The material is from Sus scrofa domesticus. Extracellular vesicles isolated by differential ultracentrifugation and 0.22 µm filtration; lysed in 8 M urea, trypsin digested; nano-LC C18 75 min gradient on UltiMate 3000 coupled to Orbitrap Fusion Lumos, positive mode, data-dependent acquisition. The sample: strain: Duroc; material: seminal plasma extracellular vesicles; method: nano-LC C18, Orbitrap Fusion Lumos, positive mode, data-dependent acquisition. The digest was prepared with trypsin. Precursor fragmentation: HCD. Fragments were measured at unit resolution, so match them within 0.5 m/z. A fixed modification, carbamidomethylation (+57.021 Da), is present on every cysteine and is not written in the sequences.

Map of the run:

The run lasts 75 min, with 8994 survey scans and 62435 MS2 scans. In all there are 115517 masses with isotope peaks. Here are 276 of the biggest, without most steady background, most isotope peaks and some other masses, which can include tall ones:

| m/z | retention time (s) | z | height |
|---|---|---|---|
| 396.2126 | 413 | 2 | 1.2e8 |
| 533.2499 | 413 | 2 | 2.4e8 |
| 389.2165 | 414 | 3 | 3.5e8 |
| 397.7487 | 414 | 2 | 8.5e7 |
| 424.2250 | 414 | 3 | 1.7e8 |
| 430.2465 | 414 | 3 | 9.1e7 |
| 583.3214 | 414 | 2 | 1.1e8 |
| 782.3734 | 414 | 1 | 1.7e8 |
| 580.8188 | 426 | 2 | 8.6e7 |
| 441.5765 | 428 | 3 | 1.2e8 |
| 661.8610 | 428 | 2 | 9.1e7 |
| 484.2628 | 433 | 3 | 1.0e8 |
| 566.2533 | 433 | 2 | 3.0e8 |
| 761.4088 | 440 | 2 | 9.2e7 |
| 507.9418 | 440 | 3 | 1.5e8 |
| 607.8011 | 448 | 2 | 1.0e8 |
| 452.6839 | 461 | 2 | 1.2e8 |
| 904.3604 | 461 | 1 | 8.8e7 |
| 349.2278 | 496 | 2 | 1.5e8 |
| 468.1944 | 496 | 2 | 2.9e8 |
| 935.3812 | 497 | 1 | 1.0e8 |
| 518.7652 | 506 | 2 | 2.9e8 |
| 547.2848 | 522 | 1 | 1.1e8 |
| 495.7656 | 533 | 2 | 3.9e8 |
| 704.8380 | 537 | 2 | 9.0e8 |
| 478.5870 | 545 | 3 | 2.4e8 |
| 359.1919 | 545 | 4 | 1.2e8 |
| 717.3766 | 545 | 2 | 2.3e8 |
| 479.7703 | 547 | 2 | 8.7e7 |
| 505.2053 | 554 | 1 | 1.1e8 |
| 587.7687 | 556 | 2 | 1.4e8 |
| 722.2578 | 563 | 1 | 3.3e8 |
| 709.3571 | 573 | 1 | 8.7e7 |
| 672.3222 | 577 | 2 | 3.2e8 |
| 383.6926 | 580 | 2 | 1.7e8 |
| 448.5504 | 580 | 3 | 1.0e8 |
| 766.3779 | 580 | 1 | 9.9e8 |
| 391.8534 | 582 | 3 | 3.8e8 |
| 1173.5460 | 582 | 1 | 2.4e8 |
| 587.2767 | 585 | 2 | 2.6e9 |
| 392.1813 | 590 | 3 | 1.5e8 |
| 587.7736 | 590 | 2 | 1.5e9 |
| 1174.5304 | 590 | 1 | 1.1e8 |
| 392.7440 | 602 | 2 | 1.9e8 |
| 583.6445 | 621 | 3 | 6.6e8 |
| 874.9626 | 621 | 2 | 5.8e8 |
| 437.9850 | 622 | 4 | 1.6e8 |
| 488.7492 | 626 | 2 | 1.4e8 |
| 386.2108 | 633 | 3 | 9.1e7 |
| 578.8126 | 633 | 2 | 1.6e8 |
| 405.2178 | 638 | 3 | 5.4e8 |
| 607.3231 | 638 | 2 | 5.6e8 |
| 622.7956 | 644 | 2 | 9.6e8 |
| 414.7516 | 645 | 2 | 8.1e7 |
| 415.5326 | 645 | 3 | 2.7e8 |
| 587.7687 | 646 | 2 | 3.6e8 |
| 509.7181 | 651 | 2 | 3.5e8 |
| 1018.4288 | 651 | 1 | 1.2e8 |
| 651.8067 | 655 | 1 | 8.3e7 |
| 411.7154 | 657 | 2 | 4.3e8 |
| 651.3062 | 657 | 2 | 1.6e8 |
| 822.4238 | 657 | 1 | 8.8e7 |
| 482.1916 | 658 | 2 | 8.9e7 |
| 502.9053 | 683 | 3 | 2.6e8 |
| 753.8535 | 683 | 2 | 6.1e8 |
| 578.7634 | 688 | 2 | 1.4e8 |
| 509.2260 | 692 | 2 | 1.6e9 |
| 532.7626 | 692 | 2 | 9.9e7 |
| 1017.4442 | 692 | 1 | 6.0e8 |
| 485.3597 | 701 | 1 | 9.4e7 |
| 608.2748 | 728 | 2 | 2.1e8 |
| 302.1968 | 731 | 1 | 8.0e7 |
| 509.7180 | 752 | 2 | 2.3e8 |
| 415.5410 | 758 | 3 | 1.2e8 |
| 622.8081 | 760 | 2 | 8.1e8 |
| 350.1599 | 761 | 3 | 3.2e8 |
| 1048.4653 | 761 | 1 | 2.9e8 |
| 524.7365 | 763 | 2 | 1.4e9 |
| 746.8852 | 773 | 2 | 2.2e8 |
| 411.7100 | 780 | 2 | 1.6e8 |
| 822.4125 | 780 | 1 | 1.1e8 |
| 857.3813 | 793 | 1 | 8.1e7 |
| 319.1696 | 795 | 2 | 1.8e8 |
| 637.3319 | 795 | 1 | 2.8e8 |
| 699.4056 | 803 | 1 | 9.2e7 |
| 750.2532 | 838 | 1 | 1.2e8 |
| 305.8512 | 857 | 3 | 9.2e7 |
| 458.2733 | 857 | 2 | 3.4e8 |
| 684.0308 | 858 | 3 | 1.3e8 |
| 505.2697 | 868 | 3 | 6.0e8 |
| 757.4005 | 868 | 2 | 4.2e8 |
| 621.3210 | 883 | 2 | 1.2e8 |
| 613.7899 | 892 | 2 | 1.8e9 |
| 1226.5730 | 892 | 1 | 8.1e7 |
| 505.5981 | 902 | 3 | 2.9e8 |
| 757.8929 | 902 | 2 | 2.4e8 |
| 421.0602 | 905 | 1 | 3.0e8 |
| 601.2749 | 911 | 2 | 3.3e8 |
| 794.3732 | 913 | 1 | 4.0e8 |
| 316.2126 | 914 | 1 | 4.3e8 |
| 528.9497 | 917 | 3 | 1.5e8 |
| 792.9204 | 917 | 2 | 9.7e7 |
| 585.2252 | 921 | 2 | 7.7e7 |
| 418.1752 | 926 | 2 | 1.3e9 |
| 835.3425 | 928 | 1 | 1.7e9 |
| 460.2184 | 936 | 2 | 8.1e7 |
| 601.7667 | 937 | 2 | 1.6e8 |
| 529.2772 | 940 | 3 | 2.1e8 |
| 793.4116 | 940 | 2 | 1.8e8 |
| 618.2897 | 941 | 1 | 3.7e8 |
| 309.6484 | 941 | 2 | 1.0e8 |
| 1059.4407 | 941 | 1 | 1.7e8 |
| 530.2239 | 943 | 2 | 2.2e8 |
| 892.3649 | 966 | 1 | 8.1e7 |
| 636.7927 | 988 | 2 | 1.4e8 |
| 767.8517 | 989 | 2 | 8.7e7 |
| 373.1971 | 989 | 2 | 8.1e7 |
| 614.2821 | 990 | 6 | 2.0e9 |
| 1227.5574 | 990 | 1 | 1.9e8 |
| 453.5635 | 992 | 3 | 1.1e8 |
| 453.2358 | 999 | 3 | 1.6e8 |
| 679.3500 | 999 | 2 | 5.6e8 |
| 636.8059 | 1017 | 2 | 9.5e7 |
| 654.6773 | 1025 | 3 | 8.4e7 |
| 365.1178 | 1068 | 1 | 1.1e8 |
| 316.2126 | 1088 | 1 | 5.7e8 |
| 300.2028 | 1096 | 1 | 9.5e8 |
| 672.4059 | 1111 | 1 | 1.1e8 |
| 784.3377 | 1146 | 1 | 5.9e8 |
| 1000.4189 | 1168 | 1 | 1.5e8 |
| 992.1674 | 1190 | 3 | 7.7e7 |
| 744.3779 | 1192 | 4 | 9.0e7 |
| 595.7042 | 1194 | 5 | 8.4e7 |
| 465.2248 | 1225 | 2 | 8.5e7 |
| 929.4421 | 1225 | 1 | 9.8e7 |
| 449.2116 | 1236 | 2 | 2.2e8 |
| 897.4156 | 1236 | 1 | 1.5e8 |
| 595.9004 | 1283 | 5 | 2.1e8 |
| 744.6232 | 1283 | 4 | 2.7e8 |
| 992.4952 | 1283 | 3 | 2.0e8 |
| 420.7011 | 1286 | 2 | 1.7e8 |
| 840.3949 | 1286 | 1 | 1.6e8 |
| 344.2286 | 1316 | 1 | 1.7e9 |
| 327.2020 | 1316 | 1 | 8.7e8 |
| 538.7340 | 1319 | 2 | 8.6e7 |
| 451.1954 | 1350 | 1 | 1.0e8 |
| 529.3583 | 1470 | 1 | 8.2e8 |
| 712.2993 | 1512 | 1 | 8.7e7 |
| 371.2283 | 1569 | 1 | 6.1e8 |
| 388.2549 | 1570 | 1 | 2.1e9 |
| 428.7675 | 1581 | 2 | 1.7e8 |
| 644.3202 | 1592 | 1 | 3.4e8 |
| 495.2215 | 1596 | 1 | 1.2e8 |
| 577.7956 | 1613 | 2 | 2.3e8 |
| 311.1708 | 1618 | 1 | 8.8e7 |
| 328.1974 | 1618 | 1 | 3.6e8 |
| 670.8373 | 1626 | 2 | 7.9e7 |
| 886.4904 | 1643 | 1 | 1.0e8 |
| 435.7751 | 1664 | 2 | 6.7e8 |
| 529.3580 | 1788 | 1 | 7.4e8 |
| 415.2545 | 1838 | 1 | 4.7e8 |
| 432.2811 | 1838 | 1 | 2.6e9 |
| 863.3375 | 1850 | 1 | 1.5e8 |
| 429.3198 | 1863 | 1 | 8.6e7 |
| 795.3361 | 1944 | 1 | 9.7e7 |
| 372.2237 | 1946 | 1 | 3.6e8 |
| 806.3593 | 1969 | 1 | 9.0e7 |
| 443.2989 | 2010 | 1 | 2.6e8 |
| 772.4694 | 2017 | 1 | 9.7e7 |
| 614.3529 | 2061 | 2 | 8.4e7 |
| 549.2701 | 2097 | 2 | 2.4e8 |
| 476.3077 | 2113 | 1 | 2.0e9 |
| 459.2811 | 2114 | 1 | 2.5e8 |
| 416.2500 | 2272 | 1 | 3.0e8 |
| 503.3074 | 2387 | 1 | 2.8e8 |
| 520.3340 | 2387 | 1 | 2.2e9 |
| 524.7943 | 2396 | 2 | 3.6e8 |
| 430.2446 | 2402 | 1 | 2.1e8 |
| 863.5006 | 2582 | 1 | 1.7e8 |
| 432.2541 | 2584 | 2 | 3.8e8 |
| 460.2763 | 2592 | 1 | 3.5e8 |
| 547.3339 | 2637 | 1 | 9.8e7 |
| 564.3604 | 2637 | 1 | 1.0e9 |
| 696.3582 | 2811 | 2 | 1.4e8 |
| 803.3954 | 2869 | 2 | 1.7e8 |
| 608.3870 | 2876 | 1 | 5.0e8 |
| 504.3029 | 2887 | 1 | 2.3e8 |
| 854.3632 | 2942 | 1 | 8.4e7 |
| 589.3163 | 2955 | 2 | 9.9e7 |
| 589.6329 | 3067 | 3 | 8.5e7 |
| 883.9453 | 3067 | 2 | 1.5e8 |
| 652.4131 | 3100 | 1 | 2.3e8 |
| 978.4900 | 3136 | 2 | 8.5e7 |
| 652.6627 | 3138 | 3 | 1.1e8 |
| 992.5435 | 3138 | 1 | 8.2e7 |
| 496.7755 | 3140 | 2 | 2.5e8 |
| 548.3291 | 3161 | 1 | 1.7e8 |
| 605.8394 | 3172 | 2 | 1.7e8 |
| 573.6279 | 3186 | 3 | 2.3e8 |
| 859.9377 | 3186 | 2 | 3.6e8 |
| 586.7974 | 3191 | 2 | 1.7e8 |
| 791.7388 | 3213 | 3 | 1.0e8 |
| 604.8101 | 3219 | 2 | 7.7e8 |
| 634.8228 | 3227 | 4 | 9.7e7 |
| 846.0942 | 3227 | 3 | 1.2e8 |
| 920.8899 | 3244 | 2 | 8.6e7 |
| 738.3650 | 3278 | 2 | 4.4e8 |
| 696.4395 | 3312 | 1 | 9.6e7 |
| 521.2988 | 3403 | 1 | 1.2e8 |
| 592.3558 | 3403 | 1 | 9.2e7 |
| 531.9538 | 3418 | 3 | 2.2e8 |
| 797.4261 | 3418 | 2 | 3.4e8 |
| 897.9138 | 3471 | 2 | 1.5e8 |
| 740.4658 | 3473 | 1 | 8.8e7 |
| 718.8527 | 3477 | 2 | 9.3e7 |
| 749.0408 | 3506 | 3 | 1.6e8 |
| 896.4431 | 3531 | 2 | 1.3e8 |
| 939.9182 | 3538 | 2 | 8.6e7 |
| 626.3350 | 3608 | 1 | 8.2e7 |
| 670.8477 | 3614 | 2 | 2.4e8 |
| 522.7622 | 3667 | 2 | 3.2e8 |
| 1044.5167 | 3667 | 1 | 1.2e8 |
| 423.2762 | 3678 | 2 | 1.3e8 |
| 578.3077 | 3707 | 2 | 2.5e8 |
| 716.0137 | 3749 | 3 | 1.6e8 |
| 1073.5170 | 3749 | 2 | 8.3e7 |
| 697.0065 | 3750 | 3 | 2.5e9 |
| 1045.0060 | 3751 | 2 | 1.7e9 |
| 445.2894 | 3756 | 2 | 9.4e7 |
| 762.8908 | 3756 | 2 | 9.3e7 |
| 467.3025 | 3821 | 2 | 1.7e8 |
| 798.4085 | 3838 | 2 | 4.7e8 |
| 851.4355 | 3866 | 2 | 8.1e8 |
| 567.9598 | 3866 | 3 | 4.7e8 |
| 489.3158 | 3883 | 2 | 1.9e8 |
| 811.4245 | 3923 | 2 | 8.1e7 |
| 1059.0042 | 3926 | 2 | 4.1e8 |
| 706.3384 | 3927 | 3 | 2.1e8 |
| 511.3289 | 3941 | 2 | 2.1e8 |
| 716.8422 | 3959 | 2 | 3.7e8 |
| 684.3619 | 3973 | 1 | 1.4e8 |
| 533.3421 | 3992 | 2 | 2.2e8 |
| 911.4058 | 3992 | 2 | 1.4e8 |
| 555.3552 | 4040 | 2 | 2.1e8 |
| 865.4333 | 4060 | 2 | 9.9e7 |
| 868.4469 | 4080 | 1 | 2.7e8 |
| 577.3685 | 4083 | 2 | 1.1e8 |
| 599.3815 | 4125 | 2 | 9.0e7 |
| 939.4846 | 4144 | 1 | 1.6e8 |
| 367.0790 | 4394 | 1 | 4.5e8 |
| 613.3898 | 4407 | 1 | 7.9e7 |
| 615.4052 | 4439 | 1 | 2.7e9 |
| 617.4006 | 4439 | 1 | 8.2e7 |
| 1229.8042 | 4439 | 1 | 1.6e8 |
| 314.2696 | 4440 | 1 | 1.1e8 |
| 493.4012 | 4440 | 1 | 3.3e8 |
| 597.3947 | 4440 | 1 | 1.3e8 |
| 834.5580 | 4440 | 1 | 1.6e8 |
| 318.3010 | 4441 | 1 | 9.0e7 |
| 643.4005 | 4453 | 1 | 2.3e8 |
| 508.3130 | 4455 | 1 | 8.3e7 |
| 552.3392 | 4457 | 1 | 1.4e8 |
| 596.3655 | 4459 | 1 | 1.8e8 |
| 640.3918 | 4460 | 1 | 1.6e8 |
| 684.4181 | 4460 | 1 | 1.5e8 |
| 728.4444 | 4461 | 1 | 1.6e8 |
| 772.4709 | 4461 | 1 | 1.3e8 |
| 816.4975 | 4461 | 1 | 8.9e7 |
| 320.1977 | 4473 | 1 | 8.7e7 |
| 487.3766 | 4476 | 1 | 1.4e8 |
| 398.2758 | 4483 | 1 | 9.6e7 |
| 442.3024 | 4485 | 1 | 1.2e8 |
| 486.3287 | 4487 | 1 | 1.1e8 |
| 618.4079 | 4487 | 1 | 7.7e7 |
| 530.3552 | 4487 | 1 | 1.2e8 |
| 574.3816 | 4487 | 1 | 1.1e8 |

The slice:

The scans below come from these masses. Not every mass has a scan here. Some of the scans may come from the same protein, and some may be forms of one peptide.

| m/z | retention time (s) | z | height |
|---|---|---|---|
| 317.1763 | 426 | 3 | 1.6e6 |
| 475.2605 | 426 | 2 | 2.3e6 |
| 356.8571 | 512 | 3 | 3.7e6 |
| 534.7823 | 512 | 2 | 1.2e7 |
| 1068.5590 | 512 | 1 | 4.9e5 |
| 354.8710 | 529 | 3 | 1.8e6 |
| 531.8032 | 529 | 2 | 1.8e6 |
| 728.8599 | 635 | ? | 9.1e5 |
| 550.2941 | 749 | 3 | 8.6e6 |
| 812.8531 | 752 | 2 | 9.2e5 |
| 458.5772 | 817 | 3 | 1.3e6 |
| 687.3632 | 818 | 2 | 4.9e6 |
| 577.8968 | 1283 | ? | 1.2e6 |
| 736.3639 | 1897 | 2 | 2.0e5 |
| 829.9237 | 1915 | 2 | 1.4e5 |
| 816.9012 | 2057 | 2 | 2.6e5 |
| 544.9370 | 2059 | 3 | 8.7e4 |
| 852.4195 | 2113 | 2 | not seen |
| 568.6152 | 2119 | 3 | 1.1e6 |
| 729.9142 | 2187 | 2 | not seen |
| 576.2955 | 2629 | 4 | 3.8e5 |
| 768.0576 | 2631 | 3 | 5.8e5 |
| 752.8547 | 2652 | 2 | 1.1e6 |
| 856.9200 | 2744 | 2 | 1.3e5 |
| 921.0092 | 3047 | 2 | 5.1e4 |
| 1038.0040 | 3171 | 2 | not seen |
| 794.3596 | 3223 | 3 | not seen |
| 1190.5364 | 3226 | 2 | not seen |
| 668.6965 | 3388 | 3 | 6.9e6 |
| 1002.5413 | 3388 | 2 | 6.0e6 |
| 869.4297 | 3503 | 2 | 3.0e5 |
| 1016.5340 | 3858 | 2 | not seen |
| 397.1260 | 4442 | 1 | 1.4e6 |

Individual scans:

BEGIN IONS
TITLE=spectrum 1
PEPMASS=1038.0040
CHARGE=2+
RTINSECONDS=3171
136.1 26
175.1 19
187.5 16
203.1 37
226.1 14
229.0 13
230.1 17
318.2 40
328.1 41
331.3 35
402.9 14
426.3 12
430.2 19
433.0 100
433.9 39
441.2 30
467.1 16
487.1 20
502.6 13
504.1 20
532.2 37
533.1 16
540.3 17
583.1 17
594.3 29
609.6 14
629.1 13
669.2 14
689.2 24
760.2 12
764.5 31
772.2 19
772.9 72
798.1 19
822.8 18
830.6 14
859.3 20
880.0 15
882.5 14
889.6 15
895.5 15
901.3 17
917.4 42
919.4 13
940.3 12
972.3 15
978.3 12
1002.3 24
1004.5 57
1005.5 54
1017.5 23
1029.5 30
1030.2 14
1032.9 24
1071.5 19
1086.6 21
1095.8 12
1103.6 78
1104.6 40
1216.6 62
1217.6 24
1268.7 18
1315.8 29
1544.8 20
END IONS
Top candidate: DSDDVPMVLVGNKCDLAAR (0.99)
Identified fragments: 175.1 is y1 or a2, 203.1 is b2, 318.2 is b3, 430.2 is y4, 433.0 is b4, 433.9 is b4 M+1, 532.2 is b5, 533.1 is b5 M+1, 629.1 is b6, 760.2 is b7, 859.3 is b8, 972.3 is b9, 1004.5 is y9, 1071.5 is b10, 1086.6 is y10-NH3, 1103.6 is y10, 1104.6 is y10 M+1, 1216.6 is y11, 1217.6 is y11 M+1, 1315.8 is y12

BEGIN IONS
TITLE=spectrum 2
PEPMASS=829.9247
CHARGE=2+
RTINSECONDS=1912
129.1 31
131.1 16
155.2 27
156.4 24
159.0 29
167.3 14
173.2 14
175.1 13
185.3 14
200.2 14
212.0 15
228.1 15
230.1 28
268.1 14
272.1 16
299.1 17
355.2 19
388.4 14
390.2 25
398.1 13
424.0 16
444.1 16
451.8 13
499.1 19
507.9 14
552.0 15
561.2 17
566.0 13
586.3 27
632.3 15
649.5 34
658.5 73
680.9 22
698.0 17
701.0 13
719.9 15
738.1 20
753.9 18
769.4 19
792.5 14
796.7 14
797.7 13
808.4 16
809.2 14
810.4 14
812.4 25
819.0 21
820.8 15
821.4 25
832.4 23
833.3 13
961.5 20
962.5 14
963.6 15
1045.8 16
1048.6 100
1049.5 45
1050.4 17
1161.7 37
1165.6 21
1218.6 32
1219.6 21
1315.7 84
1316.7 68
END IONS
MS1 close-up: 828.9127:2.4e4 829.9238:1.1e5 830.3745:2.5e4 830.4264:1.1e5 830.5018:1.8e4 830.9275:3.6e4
Top candidate: SAANPGLSESLATSTPR (0.99)
Identified fragments: 131.1 is a2, 159.0 is b2, 175.1 is y1, 230.1 is b3, 272.1 is y2, 355.2 is y3-H2O, 561.2 is y5, 632.3 is y6, 649.5 is y13-H2O++, 658.5 is y13++, 820.8 is parent-H2O++, 832.4 is y8, 833.3 is y8 M+1, 961.5 is y9, 962.5 is y9 M+1, 1048.6 is y10, 1049.5 is y10 M+1, 1161.7 is y11, 1218.6 is y12, 1219.6 is y12 M+1, 1315.7 is y13, 1316.7 is y13 M+1

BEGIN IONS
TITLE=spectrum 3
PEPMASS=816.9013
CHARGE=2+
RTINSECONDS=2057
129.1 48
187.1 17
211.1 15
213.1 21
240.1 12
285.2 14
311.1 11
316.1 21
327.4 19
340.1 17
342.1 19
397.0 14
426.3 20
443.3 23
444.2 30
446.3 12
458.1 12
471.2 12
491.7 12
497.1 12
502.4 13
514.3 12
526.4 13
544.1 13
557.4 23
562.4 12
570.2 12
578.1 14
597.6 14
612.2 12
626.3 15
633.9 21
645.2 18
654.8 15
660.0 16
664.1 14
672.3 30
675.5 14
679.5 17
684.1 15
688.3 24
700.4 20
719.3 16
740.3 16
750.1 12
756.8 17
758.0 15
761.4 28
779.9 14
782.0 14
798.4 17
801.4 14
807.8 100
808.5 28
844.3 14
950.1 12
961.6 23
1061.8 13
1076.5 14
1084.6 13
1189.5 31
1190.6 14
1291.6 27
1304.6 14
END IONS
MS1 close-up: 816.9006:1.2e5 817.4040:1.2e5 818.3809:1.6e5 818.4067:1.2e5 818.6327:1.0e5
Top candidate: KTVDLDLSSACTHSV (0.98)
Identified fragments: 187.1 is y2-H2O, 213.1 is b2-NH3, 311.1 is b3-H2O, 342.1 is y3, 426.3 is b4-H2O, 443.3 is y4, 444.2 is b4, 557.4 is b5, 672.3 is b6, 761.4 is y7, 807.8 is parent-H2O++, 961.6 is y9, 1076.5 is y10, 1189.5 is y11, 1291.6 is b12, 1304.6 is y12

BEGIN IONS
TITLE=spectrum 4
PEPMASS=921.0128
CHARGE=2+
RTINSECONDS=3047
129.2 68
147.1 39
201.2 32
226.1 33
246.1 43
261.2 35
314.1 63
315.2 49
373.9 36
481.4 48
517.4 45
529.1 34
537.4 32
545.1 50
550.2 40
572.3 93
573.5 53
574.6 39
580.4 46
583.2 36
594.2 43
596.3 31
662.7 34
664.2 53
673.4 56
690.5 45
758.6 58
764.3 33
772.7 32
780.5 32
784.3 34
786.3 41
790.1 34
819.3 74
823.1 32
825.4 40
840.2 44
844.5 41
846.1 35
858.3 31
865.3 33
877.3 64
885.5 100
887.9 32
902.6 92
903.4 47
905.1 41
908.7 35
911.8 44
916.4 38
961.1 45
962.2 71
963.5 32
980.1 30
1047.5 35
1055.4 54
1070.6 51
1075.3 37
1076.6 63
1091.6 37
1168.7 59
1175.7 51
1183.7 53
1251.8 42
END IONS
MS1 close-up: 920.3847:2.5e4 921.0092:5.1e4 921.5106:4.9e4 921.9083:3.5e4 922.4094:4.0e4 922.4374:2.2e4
Top candidate: GGAEVDELGKVLTPTQVK (0.90)
Identified fragments: 147.1 is y1, 246.1 is y2, 529.1 is b6, 572.3 is y5, 673.4 is y6, 786.3 is y7, 885.5 is y8, 911.8 is parent-H2O++, 1070.6 is y10, 1183.7 is y11

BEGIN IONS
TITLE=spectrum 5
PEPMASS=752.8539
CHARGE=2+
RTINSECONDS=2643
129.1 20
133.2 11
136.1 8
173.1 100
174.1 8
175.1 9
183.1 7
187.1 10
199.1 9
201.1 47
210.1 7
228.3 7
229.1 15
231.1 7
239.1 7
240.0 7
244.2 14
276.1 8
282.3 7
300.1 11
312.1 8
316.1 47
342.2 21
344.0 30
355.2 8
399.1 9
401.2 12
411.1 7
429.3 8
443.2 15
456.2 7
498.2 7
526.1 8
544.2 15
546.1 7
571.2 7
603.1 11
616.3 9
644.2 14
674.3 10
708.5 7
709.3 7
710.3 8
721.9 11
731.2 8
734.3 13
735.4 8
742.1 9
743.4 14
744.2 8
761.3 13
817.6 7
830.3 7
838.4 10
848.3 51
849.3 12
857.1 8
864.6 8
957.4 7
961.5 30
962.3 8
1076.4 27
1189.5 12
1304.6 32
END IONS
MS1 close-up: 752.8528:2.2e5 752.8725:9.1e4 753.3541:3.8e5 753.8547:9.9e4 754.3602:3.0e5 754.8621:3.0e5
Compared with scan 3, this peptide measures about 128.09 Da lighter. Shared peaks include that scan's y3, y4, y7, y9, y10, y11 and y12. Moved by the same mass: that scan's b4 to 316.1 (b3 here), b5 to 429.3 (b4 here), b6 to 544.2 (b5 here).
Top candidate: TVDLDLSSACTHSV (0.99)
Identified fragments: 173.1 is a2, 183.1 is b2-H2O, 187.1 is y2-H2O, 201.1 is b2, 316.1 is b3, 342.2 is y3, 401.2 is a4, 411.1 is b4-H2O, 429.3 is b4, 443.2 is y4, 526.1 is b5-H2O, 544.2 is b5, 603.1 is y5, 674.3 is y6, 761.3 is y7, 830.3 is y8-H2O, 848.3 is y8, 849.3 is y8 M+1, 961.5 is y9, 962.3 is y9 M+1, 1076.4 is y10, 1189.5 is y11, 1304.6 is y12

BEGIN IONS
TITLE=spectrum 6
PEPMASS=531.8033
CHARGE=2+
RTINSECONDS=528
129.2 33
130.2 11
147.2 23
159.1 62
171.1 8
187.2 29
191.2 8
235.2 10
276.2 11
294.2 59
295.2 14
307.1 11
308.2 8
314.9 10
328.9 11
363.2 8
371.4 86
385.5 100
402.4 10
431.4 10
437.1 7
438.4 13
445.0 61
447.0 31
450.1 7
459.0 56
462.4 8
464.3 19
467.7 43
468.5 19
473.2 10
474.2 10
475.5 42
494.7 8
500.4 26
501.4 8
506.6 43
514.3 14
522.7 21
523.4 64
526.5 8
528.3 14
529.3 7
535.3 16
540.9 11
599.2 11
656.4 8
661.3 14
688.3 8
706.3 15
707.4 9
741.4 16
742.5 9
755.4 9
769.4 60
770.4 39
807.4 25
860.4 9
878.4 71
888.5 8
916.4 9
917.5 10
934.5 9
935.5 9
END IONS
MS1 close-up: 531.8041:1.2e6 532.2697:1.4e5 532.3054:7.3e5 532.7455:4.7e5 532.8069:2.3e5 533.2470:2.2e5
Top candidate: IGHRAPHFK (0.99)
Identified fragments: 147.2 is y1, 171.1 is b2, 276.2 is y2-H2O, 294.2 is y2, 308.2 is b3, 385.5 is b7++, 431.4 is y3, 447.0 is y7++, 459.0 is b8++, 464.3 is b4, 475.5 is y8++, 522.7 is parent-H2O++, 528.3 is y4, 535.3 is b5, 599.2 is y5, 741.4 is a7, 755.4 is y6, 769.4 is b7, 770.4 is b7 M+1, 888.5 is a8, 916.4 is b8

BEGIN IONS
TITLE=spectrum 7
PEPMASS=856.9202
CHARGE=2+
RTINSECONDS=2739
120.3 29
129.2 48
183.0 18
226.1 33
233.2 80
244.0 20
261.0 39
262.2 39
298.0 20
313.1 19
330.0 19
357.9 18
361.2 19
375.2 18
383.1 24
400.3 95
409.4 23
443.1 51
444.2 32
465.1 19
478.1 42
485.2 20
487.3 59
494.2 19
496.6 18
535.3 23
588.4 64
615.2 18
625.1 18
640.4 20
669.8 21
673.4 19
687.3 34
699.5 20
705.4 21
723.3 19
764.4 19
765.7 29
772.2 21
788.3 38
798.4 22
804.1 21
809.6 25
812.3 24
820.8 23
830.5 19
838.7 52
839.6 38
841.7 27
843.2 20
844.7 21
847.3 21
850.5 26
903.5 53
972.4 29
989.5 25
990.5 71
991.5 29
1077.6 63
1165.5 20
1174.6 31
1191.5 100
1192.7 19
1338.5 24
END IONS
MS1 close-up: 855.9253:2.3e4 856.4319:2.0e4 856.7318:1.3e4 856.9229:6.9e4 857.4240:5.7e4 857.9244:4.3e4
Top candidate: LFGGFNSSDTVTSPQR (0.99)
Identified fragments: 120.3 is immonium F, 233.2 is a2, 261.0 is b2, 375.2 is b4, 400.3 is y3, 487.3 is y4, 494.2 is a5, 588.4 is y5, 669.8 is y12++, 687.3 is y6, 705.4 is b7-H2O, 723.3 is b7, 788.3 is y7, 903.5 is y8, 972.4 is y9-H2O, 990.5 is y9, 991.5 is y9 M+1, 1077.6 is y10, 1191.5 is y11, 1338.5 is y12

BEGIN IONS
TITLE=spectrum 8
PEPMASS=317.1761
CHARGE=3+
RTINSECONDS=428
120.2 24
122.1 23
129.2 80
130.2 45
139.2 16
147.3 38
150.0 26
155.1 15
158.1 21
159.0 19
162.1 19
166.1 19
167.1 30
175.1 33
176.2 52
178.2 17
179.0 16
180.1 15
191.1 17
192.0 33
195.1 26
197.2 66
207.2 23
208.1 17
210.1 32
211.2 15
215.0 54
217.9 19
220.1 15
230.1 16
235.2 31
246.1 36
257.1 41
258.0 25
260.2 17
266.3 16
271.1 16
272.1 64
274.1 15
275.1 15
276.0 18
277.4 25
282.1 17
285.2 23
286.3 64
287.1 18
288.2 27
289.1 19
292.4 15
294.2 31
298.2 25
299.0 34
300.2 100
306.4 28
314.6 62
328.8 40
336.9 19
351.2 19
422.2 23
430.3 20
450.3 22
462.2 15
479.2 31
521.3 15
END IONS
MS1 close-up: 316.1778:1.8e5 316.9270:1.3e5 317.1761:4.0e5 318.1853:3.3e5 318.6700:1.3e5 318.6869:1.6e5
Against scan 6, the neutral mass is about 113.09 Da lighter. Shared peaks include that scan's y1 and y2. Moved by the same mass, divided by the ion's charge: that scan's b3 to 195.1 (b2 here), b4 to 351.2 (b3 here), b5 to 422.2 (b4 here), b7++ to 328.8 (b6++ here).
Top candidate: GHRAPHFK (0.85) or KFGEEIAR (0.05)
Identified fragments for the first candidate: 120.2 is immonium F, 129.2 is y1-H2O, 147.3 is y1, 167.1 is a2, 176.2 is b3++, 195.1 is b2, 260.2 is b5++, 294.2 is y2, 300.2 is y5++, 328.8 is b6++, 351.2 is b3, 422.2 is b4

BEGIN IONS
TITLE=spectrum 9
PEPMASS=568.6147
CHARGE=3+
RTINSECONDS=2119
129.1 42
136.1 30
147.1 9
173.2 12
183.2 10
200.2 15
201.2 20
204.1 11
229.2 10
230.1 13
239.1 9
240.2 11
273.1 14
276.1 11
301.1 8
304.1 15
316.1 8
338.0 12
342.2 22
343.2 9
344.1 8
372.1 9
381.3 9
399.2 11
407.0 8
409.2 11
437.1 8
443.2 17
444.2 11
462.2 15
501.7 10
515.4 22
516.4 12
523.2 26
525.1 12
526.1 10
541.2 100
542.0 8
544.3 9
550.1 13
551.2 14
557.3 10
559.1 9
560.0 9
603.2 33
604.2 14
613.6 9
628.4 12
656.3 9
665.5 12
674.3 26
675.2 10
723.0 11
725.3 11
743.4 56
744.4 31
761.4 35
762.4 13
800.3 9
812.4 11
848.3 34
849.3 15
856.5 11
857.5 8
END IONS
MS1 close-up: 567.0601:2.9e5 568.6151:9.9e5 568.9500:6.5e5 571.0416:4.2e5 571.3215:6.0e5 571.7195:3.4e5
Relative to scan 3, this peptide measures about 71.03 Da heavier. Shared peaks include scan 3's y3, y4 and y7. Shifted by that mass: scan 3's b4 to 515.4 (b5 here), b5 to 628.4 (b6 here), b6 to 743.4 (b7 here).
Top candidate: AKTVDLDLSSACTHSV (0.99)
Identified fragments: 183.2 is b2-NH3, 200.2 is b2, 301.1 is b3, 342.2 is y3, 443.2 is y4, 515.4 is b5, 603.2 is y5, 604.2 is y5 M+1, 628.4 is b6, 656.3 is y6-H2O, 674.3 is y6, 675.2 is y6 M+1, 743.4 is b7, 744.4 is b7 M+1, 761.4 is y7, 762.4 is y7 M+1, 848.3 is y8, 849.3 is y8 M+1, 856.5 is b8

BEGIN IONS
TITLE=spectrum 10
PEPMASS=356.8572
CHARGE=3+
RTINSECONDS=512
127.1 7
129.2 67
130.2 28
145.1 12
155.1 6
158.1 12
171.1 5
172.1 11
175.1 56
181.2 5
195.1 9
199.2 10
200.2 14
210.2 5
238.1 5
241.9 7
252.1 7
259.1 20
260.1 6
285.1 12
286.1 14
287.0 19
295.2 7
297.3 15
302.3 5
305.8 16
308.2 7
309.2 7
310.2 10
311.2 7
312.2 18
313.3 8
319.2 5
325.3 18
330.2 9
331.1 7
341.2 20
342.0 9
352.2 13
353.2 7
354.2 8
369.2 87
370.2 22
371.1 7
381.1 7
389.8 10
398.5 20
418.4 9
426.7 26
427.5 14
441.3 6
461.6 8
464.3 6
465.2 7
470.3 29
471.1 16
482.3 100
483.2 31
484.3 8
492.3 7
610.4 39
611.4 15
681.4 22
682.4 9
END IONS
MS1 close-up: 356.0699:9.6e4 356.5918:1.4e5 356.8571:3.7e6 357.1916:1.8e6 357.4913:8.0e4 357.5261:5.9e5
Top candidate: (ac)-SSGNAKIGHR (0.99)
Identified fragments: 158.1 is y1-NH3, 175.1 is y1, 285.1 is b6-H2O++ or y8+++, 295.2 is y2-NH3, 305.8 is y5++, 312.2 is y2, 341.2 is y6++, 352.2 is y3-NH3, 369.2 is y3, 370.2 is y3 M+1, 398.5 is y7++, 426.7 is y8++, 464.3 is y4-H2O, 465.2 is y4-NH3, 470.3 is y9++, 482.3 is y4, 483.2 is y4 M+1, 610.4 is y5, 611.4 is y5 M+1, 681.4 is y6, 682.4 is y6 M+1

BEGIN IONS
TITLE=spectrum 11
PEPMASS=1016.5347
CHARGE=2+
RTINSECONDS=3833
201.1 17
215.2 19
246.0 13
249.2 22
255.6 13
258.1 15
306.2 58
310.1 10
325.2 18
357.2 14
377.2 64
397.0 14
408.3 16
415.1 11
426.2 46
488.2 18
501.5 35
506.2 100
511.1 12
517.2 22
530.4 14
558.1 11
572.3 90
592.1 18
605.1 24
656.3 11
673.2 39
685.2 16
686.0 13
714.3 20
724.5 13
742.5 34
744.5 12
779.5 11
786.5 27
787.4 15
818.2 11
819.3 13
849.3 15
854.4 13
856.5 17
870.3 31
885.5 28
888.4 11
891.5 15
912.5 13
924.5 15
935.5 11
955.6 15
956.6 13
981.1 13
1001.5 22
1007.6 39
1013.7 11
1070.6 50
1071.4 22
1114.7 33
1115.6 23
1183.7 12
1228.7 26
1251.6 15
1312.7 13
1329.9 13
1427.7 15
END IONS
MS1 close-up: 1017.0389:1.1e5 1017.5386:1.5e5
Relative to scan 4, this peptide measures about 191.04 Da heavier. The peaks in common include scan 4's y2, y5, y6, y7, y8, y10 and y11.
Top candidate: (fo)-YGGAEVDELGKVLTPTQVK (0.90)
Identified fragments: 246.0 is y2, 306.2 is b3, 357.2 is y3-NH3, 377.2 is b4, 488.2 is b5-H2O, 506.2 is b5, 572.3 is y5, 605.1 is b6, 673.2 is y6, 714.3 is y13++, 779.5 is b15++, 786.5 is y7, 787.4 is y7 M+1, 849.3 is b8, 885.5 is y8, 1007.6 is parent-H2O++, 1013.7 is y9, 1070.6 is y10, 1183.7 is y11, 1312.7 is y12, 1427.7 is y13

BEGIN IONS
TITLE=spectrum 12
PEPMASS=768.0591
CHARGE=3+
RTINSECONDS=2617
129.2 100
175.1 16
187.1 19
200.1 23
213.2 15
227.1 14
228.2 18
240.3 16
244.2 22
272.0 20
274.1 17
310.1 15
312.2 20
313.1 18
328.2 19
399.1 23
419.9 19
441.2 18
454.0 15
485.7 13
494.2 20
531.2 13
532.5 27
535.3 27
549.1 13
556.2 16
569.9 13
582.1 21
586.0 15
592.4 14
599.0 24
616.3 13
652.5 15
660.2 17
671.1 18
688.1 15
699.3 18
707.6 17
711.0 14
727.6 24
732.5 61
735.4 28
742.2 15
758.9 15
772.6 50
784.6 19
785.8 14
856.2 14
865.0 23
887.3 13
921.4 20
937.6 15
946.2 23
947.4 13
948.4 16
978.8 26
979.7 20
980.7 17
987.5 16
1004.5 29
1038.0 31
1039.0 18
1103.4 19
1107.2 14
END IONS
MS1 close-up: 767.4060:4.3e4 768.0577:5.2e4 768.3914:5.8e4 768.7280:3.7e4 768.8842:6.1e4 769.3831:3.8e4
Against scan 1, the neutral mass is about 227.16 Da heavier. The peaks in common include scan 1's y9 and y10. Moved by the same mass: that scan's b4 to 660.2 (b6 here), b6 to 856.2 (b8 here), b7 to 987.5 (b9 here).
Top candidate: VKDSDDVPMVLVGNKCDLAAR (0.99)
Identified fragments: 175.1 is y1, 200.1 is a2, 228.2 is b2, 494.2 is b9++, 660.2 is b6, 735.4 is b14++ or y20+++, 772.6 is y14++, 856.2 is b8, 987.5 is b9, 1004.5 is y9, 1038.0 is y19++, 1103.4 is y10

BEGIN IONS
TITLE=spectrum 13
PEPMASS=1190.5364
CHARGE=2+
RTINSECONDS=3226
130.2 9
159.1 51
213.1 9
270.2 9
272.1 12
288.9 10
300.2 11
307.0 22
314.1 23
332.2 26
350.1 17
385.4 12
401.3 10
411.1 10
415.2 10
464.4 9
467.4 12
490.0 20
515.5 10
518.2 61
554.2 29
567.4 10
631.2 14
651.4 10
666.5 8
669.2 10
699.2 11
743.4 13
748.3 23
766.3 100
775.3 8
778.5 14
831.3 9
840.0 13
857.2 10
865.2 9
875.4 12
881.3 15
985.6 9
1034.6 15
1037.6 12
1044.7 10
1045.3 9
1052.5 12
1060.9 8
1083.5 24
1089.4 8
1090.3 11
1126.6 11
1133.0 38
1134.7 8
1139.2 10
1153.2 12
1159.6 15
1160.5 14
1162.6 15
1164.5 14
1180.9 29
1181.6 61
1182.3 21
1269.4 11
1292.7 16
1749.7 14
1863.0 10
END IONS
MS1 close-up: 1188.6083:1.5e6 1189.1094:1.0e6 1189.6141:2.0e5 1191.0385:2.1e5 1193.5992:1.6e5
Top candidate: DSEWILSGEAGDRVVPDSCCK (0.99)
Identified fragments: 159.1 is immonium W, 307.0 is y2, 314.1 is b3-H2O, 332.2 is b3, 518.2 is b4, 554.2 is y4, 631.2 is b5, 669.2 is y5, 748.3 is y6-H2O, 766.3 is y6, 775.3 is y14++, 831.3 is b7, 865.2 is y7, 875.4 is y16++, 1037.6 is b19++, 1089.4 is y19++, 1133.0 is y20++, 1181.6 is parent-H2O++, 1749.7 is y16

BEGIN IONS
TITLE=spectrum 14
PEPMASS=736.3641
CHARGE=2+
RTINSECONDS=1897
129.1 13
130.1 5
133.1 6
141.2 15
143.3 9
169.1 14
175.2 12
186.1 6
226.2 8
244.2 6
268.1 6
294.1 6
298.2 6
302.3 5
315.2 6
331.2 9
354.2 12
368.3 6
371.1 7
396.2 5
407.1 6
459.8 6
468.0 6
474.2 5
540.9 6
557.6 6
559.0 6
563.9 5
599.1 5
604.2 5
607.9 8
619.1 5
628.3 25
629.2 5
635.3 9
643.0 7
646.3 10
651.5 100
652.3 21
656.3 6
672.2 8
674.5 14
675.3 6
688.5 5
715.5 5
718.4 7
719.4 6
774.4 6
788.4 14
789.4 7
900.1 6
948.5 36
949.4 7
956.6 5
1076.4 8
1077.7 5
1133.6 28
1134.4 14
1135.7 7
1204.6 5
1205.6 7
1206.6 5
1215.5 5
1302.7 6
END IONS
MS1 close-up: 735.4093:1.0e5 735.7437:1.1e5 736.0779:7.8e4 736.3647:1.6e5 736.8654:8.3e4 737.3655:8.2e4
Top candidate: GLPAGQCCPSLGVR (0.99)
Identified fragments: 143.3 is a2, 175.2 is y1, 268.1 is b3, 331.2 is y3, 368.3 is a5, 396.2 is b5, 628.3 is y6, 629.2 is y6 M+1, 651.5 is y12++, 656.3 is a7, 788.4 is y7, 789.4 is y7 M+1, 948.5 is y8, 949.4 is y8 M+1, 1076.4 is y9, 1133.6 is y10, 1134.4 is y10 M+1, 1204.6 is y11

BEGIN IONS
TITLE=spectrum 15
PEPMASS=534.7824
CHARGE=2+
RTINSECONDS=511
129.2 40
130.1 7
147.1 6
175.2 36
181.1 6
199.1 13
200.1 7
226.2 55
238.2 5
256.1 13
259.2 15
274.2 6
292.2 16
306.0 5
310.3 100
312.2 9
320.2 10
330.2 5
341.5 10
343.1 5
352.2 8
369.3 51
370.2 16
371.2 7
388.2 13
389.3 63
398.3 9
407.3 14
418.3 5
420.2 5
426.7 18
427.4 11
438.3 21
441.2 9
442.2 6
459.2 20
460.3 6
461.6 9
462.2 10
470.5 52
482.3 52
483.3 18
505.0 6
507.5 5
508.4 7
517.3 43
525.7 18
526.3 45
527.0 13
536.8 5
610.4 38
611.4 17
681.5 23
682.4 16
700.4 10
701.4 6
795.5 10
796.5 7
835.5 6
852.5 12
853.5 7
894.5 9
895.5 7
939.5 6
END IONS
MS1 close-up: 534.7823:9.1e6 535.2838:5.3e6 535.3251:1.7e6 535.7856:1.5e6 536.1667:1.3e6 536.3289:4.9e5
The same neutral mass as scan 10, at another charge and at about the same time. Recurring here: scan 10's y3, y4, y5, y6, y6++, y7++, y8++ and y9++.
Top candidate: (ac)-SSGNAKIGHR (0.99)
Identified fragments: 130.1 is b1, 175.2 is y1, 199.1 is b2-H2O, 256.1 is b3-H2O, 274.2 is b3, 312.2 is y2, 341.5 is y6++, 352.2 is y3-NH3, 369.3 is y3, 388.2 is b4, 398.3 is y7++, 426.7 is y8++, 441.2 is b5-H2O, 459.2 is b5, 460.3 is b5 M+1, 470.5 is y9++, 482.3 is y4, 483.3 is y4 M+1, 525.7 is parent-H2O++, 610.4 is y5, 611.4 is y5 M+1, 681.5 is y6, 700.4 is b7, 795.5 is y7, 835.5 is y8-NH3, 852.5 is y8, 853.5 is y8 M+1, 894.5 is b9, 895.5 is b9 M+1, 939.5 is y9

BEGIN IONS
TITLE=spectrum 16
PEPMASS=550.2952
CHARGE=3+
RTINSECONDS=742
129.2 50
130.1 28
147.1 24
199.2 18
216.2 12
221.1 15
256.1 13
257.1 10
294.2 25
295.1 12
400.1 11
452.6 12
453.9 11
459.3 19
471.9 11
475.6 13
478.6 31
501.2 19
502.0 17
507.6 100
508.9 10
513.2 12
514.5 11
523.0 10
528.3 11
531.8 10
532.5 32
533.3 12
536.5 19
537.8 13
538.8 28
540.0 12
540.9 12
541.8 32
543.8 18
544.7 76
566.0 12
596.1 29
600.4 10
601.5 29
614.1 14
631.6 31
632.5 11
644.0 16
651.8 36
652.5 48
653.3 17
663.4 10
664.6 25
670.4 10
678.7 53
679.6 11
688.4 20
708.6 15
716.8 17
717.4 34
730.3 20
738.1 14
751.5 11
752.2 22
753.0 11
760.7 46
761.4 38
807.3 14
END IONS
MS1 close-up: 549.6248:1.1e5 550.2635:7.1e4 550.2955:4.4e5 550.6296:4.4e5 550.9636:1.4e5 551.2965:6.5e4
Relative to scan 15, this peptide measures about 580.31 Da heavier. Recurring here: scan 15's b5. Moved by the same mass, divided by the ion's charge: scan 15's y6++ to 631.6 (y11++ here), y7++ to 688.4 (y12++ here), y9++ to 760.7 (y14++ here).
Top candidate: (ac)-SSGNAKIGHRAPHFK (0.99)
Identified fragments: 129.2 is y1-H2O, 147.1 is y1, 199.2 is b2-H2O, 256.1 is b3-H2O, 294.2 is y2, 459.3 is b5, 475.6 is y8++, 478.6 is y13+++, 507.6 is y14+++, 528.3 is y4, 531.8 is y9++, 544.7 is parent-H2O+++, 596.1 is y10++, 631.6 is y11++, 678.7 is b13++, 688.4 is y12++, 717.4 is y13++, 760.7 is y14++

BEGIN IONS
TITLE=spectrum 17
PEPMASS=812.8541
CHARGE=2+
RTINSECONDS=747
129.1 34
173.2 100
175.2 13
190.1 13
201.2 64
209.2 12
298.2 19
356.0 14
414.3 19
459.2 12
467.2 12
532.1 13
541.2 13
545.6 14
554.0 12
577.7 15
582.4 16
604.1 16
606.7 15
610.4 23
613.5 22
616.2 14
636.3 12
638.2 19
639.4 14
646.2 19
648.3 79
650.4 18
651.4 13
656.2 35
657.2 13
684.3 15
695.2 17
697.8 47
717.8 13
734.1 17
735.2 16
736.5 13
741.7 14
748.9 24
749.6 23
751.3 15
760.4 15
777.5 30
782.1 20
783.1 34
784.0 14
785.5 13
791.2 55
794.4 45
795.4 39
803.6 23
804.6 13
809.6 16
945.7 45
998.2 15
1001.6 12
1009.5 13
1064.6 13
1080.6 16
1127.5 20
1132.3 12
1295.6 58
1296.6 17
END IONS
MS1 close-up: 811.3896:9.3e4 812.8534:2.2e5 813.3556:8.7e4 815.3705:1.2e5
Top candidate: SLEPAENTHGGGGGGGGGGG (0.99)
Identified fragments: 173.2 is a2, 190.1 is y3, 201.2 is b2, 532.1 is y9, 646.2 is y11, 648.3 is y17++, 1127.5 is y15, 1295.6 is y17, 1296.6 is y17 M+1

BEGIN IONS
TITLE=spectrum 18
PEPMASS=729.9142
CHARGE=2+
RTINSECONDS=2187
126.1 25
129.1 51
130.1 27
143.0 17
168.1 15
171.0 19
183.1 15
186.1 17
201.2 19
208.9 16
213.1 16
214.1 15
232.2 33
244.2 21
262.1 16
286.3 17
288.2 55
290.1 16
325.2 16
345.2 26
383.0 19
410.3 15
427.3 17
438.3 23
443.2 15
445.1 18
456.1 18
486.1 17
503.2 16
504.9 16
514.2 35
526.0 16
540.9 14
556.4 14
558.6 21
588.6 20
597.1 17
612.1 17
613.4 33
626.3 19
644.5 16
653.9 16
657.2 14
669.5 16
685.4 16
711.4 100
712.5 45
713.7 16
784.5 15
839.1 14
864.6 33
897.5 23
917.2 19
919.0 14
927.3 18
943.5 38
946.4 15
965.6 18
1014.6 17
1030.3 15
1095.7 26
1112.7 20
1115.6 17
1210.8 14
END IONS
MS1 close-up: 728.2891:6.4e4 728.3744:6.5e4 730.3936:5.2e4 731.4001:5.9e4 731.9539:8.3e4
Top candidate: (ac)-TTVTATTKVPEIR (0.90)
Identified fragments: 288.2 is y2, 427.3 is b4-H2O, 445.1 is b4, 514.2 is y4, 613.4 is y5, 943.5 is y8, 1014.6 is y9, 1115.6 is y10

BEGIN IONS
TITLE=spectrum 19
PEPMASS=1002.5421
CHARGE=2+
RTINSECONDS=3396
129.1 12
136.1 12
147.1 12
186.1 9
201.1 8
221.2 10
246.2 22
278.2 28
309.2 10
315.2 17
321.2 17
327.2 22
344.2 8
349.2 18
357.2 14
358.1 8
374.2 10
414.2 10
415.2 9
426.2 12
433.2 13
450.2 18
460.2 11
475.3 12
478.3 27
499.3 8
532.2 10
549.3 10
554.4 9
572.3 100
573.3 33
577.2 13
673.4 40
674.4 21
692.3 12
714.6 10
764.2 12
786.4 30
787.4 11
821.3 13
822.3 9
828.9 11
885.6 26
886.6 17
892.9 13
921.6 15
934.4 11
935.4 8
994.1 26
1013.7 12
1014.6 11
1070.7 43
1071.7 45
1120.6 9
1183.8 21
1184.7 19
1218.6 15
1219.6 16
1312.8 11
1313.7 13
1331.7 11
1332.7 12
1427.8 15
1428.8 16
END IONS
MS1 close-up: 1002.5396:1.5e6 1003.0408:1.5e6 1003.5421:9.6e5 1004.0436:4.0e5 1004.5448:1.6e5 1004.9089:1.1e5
Against scan 11, the neutral mass is about 27.99 Da lighter. The peaks in common include scan 11's y7, y8, y9, y10, y11, y12, y13 and y13++. Shifted by that mass: scan 11's b3 to 278.2, b4 to 349.2, b5 to 478.3, b6 to 577.2, b8 to 821.3.
Top candidate: YGGAEVDELGKVLTPTQVK (0.99)
Identified fragments: 129.1 is y1-H2O, 147.1 is y1, 221.2 is b2, 246.2 is y2, 278.2 is b3, 321.2 is a4, 349.2 is b4, 374.2 is y3, 450.2 is a5, 460.2 is b5-H2O, 475.3 is y4, 478.3 is b5, 549.3 is a6, 554.4 is y5-H2O, 572.3 is y5, 573.3 is y5 M+1, 577.2 is b6, 673.4 is y6, 674.4 is y6 M+1, 692.3 is b7, 714.6 is y13++, 764.2 is y14++, 786.4 is y7, 787.4 is y7 M+1, 821.3 is b8, 822.3 is b8 M+1, 885.6 is y8, 886.6 is y8 M+1, 934.4 is b9, 935.4 is b9 M+1, 1013.7 is y9, 1070.7 is y10, 1183.8 is y11, 1184.7 is y11 M+1, 1218.6 is b12, 1312.8 is y12, 1313.7 is b13-H2O, 1331.7 is b13, 1427.8 is y13, 1428.8 is y13 M+1

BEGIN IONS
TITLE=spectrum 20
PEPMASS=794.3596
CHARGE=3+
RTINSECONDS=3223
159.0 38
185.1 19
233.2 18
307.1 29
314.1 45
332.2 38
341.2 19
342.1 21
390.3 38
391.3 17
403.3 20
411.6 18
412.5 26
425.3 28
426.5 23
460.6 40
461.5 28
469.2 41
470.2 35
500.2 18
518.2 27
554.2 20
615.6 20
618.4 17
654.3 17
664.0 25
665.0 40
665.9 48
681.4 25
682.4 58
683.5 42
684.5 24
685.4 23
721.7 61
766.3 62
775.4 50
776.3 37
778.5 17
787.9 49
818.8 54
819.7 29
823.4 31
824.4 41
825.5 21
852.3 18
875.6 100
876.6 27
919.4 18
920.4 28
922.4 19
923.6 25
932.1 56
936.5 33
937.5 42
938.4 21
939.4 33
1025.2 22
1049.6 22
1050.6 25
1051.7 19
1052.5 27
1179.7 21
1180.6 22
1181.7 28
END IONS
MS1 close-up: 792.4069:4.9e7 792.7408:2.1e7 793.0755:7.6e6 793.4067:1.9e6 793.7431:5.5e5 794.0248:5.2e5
Top candidate: DSEWILSGEAGDRVVPDSCCK picked at isotope +1 (0.99)
Identified fragments: 159.0 is immonium W, 185.1 is b2-H2O, 307.1 is y2, 314.1 is b3-H2O, 332.2 is b3, 500.2 is b4-H2O, 518.2 is b4, 554.2 is y4, 618.4 is y10++, 682.4 is y12++, 766.3 is y6, 775.4 is y14++, 818.8 is y15++, 875.6 is y16++, 932.1 is y17++, 1025.2 is y18++

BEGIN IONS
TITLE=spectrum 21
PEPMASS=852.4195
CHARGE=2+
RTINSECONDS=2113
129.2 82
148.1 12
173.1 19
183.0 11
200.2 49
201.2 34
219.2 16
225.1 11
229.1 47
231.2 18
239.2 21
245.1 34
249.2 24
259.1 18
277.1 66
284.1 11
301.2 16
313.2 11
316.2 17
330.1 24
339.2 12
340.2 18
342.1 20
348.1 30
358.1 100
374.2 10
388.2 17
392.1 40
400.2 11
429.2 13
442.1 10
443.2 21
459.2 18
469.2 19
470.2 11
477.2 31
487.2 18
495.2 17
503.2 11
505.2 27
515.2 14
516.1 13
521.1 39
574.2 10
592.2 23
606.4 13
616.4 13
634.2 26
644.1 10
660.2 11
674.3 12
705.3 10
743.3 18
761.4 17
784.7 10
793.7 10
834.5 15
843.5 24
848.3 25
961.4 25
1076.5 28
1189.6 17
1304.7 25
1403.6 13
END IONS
The same neutral mass as scan 9, at another charge and at about the same time. Shared peaks include scan 9's b2, b3, b5, y3, y4, y6, y7 and y8.
Top candidate: AKTVDLDLSSACTHSV (0.99)
Identified fragments: 183.0 is b2-NH3, 200.2 is b2, 284.1 is b3-NH3, 301.2 is b3, 342.1 is y3, 400.2 is b4, 443.2 is y4, 515.2 is b5, 674.3 is y6, 743.3 is b7 or y7-H2O, 761.4 is y7, 843.5 is parent-H2O++, 848.3 is y8, 961.4 is y9, 1076.5 is y10, 1189.6 is y11, 1304.7 is y12, 1403.6 is y13

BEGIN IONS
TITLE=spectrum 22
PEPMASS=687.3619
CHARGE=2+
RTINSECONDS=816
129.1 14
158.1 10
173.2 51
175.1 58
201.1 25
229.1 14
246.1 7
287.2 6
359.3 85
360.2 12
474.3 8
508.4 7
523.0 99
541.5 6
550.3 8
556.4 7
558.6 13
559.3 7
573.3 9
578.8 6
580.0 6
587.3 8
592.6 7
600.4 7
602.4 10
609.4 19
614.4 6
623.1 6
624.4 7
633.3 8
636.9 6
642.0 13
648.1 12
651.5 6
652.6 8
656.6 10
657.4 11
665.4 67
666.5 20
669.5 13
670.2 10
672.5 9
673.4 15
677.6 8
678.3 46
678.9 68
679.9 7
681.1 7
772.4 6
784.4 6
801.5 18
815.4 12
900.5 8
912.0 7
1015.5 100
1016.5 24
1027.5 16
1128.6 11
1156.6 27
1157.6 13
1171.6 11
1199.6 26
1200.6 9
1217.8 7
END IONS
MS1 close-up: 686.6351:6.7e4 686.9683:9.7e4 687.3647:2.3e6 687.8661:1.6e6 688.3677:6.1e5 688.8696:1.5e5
Top candidate: TVESRQAQDLAR (0.99)
Identified fragments: 158.1 is y1-NH3, 173.2 is a2, 175.1 is y1, 201.1 is b2, 229.1 is y2-NH3, 246.1 is y2, 359.3 is y3, 360.2 is y3 M+1, 474.3 is y4, 523.0 is y9++, 556.4 is b5-NH3, 573.3 is b5, 587.3 is y10++, 600.4 is b11++, 602.4 is y5, 636.9 is y11++, 673.4 is y6, 678.3 is parent-H2O++, 772.4 is b7, 784.4 is y7-NH3, 801.5 is y7, 900.5 is b8, 1015.5 is b9, 1016.5 is b9 M+1, 1027.5 is y9-NH3, 1128.6 is b10, 1156.6 is y10-NH3, 1157.6 is y10-NH3 M+1, 1171.6 is a11, 1199.6 is b11, 1200.6 is b11 M+1

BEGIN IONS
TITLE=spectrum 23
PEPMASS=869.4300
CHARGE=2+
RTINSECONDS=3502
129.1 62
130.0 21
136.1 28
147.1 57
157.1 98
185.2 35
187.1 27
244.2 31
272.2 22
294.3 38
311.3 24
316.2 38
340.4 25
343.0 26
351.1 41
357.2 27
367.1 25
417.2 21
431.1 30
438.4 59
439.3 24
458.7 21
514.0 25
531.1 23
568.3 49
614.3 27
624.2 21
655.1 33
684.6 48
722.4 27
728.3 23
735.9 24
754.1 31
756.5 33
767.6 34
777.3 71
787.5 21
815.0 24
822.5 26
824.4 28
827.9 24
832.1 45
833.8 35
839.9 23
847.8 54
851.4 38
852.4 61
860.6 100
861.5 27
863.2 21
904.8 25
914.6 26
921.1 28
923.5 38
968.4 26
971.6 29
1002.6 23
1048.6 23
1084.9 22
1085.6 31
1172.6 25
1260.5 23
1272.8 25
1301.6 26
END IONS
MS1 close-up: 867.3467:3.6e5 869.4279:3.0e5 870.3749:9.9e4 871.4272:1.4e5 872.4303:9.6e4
Top candidate: unassigned

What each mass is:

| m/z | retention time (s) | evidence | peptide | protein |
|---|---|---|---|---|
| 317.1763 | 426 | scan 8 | GHRAPHFK | PRDX1 |
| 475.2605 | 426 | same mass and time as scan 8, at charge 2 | GHRAPHFK | PRDX1 |
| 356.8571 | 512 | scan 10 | (ac)-SSGNAKIGHR | PRDX1 |
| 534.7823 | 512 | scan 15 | (ac)-SSGNAKIGHR | PRDX1 |
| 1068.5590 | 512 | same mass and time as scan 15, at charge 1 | (ac)-SSGNAKIGHR | PRDX1 |
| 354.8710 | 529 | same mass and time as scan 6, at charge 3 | IGHRAPHFK | PRDX1 |
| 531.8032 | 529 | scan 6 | IGHRAPHFK | PRDX1 |
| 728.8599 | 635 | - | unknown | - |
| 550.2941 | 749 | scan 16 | (ac)-SSGNAKIGHRAPHFK | PRDX1 |
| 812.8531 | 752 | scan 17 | SLEPAENTHGGGGGGGGGGG | Tyrosine-protein kinase (A0A480EQ92) |
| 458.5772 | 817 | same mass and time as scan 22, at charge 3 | TVESRQAQDLAR | HRAS |
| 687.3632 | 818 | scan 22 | TVESRQAQDLAR | HRAS |
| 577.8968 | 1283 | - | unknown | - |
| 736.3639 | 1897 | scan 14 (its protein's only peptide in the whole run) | GLPAGQCCPSLGVR | Methylenetetrahydrofolate reductase (A0A8D0LDI6) (rests on one peptide) |
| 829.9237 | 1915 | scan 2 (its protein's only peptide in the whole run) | SAANPGLSESLATSTPR | STRADA (rests on one peptide) |
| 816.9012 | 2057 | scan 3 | KTVDLDLSSACTHSV | SLC7A3 |
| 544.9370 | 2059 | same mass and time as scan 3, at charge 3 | KTVDLDLSSACTHSV | SLC7A3 |
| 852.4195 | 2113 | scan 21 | AKTVDLDLSSACTHSV | SLC7A3 |
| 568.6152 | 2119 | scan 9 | AKTVDLDLSSACTHSV | SLC7A3 |
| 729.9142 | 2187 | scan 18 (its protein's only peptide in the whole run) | (ac)-TTVTATTKVPEIR | RuvB-like helicase (A0A480JT72) (rests on one peptide) |
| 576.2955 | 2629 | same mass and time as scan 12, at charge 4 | VKDSDDVPMVLVGNKCDLAAR | HRAS |
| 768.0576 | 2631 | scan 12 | VKDSDDVPMVLVGNKCDLAAR | HRAS |
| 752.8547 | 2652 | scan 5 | TVDLDLSSACTHSV | SLC7A3 |
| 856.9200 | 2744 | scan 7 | LFGGFNSSDTVTSPQR | Tyrosine-protein kinase (A0A480EQ92) |
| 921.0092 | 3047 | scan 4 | GGAEVDELGKVLTPTQVK | PEBP1 |
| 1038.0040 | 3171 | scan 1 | DSDDVPMVLVGNKCDLAAR | HRAS |
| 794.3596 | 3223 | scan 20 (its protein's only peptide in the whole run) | DSEWILSGEAGDRVVPDSCCK picked at isotope +1 | CD151 molecule (Raph blood group) (A0A8D0NRK8) (rests on one peptide) |
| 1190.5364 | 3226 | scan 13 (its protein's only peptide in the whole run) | DSEWILSGEAGDRVVPDSCCK | CD151 molecule (Raph blood group) (A0A8D0NRK8) (rests on one peptide) |
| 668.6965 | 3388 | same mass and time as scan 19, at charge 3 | YGGAEVDELGKVLTPTQVK | PEBP1 |
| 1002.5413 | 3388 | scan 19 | YGGAEVDELGKVLTPTQVK | PEBP1 |
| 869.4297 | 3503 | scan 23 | unknown | - |
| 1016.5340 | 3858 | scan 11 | (fo)-YGGAEVDELGKVLTPTQVK | PEBP1 |
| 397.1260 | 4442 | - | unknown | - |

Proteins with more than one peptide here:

- Scans 1, 12 and 22: 3 peptides of small monomeric GTPase (HRAS, A0A5G2QLX0). These scans cover residues 103-135 of its 191 residues.
- Scans 3, 5, 9 and 21: 3 peptides of Solute carrier family 7 member 3 (SLC7A3, A0A8D0LQ05). These scans cover residues 604-619 of its 619 residues.
- Scans 4, 11 and 19: 2 peptides of Phosphatidylethanolamine-binding protein 1 (PEBP1, A0A8D1IYQ4). These scans cover residues 29-47 of its 187 residues.
- Scans 6, 8, 10, 15 and 16: 4 peptides of Peroxiredoxin-1 (PRDX1, A0A8D0JVJ6). These scans cover residues 75-89 of its 272 residues.
- Scans 7 and 17: 2 peptides of Tyrosine-protein kinase (A0A480EQ92). These scans cover residues 35-54 and 87-102 of its 560 residues.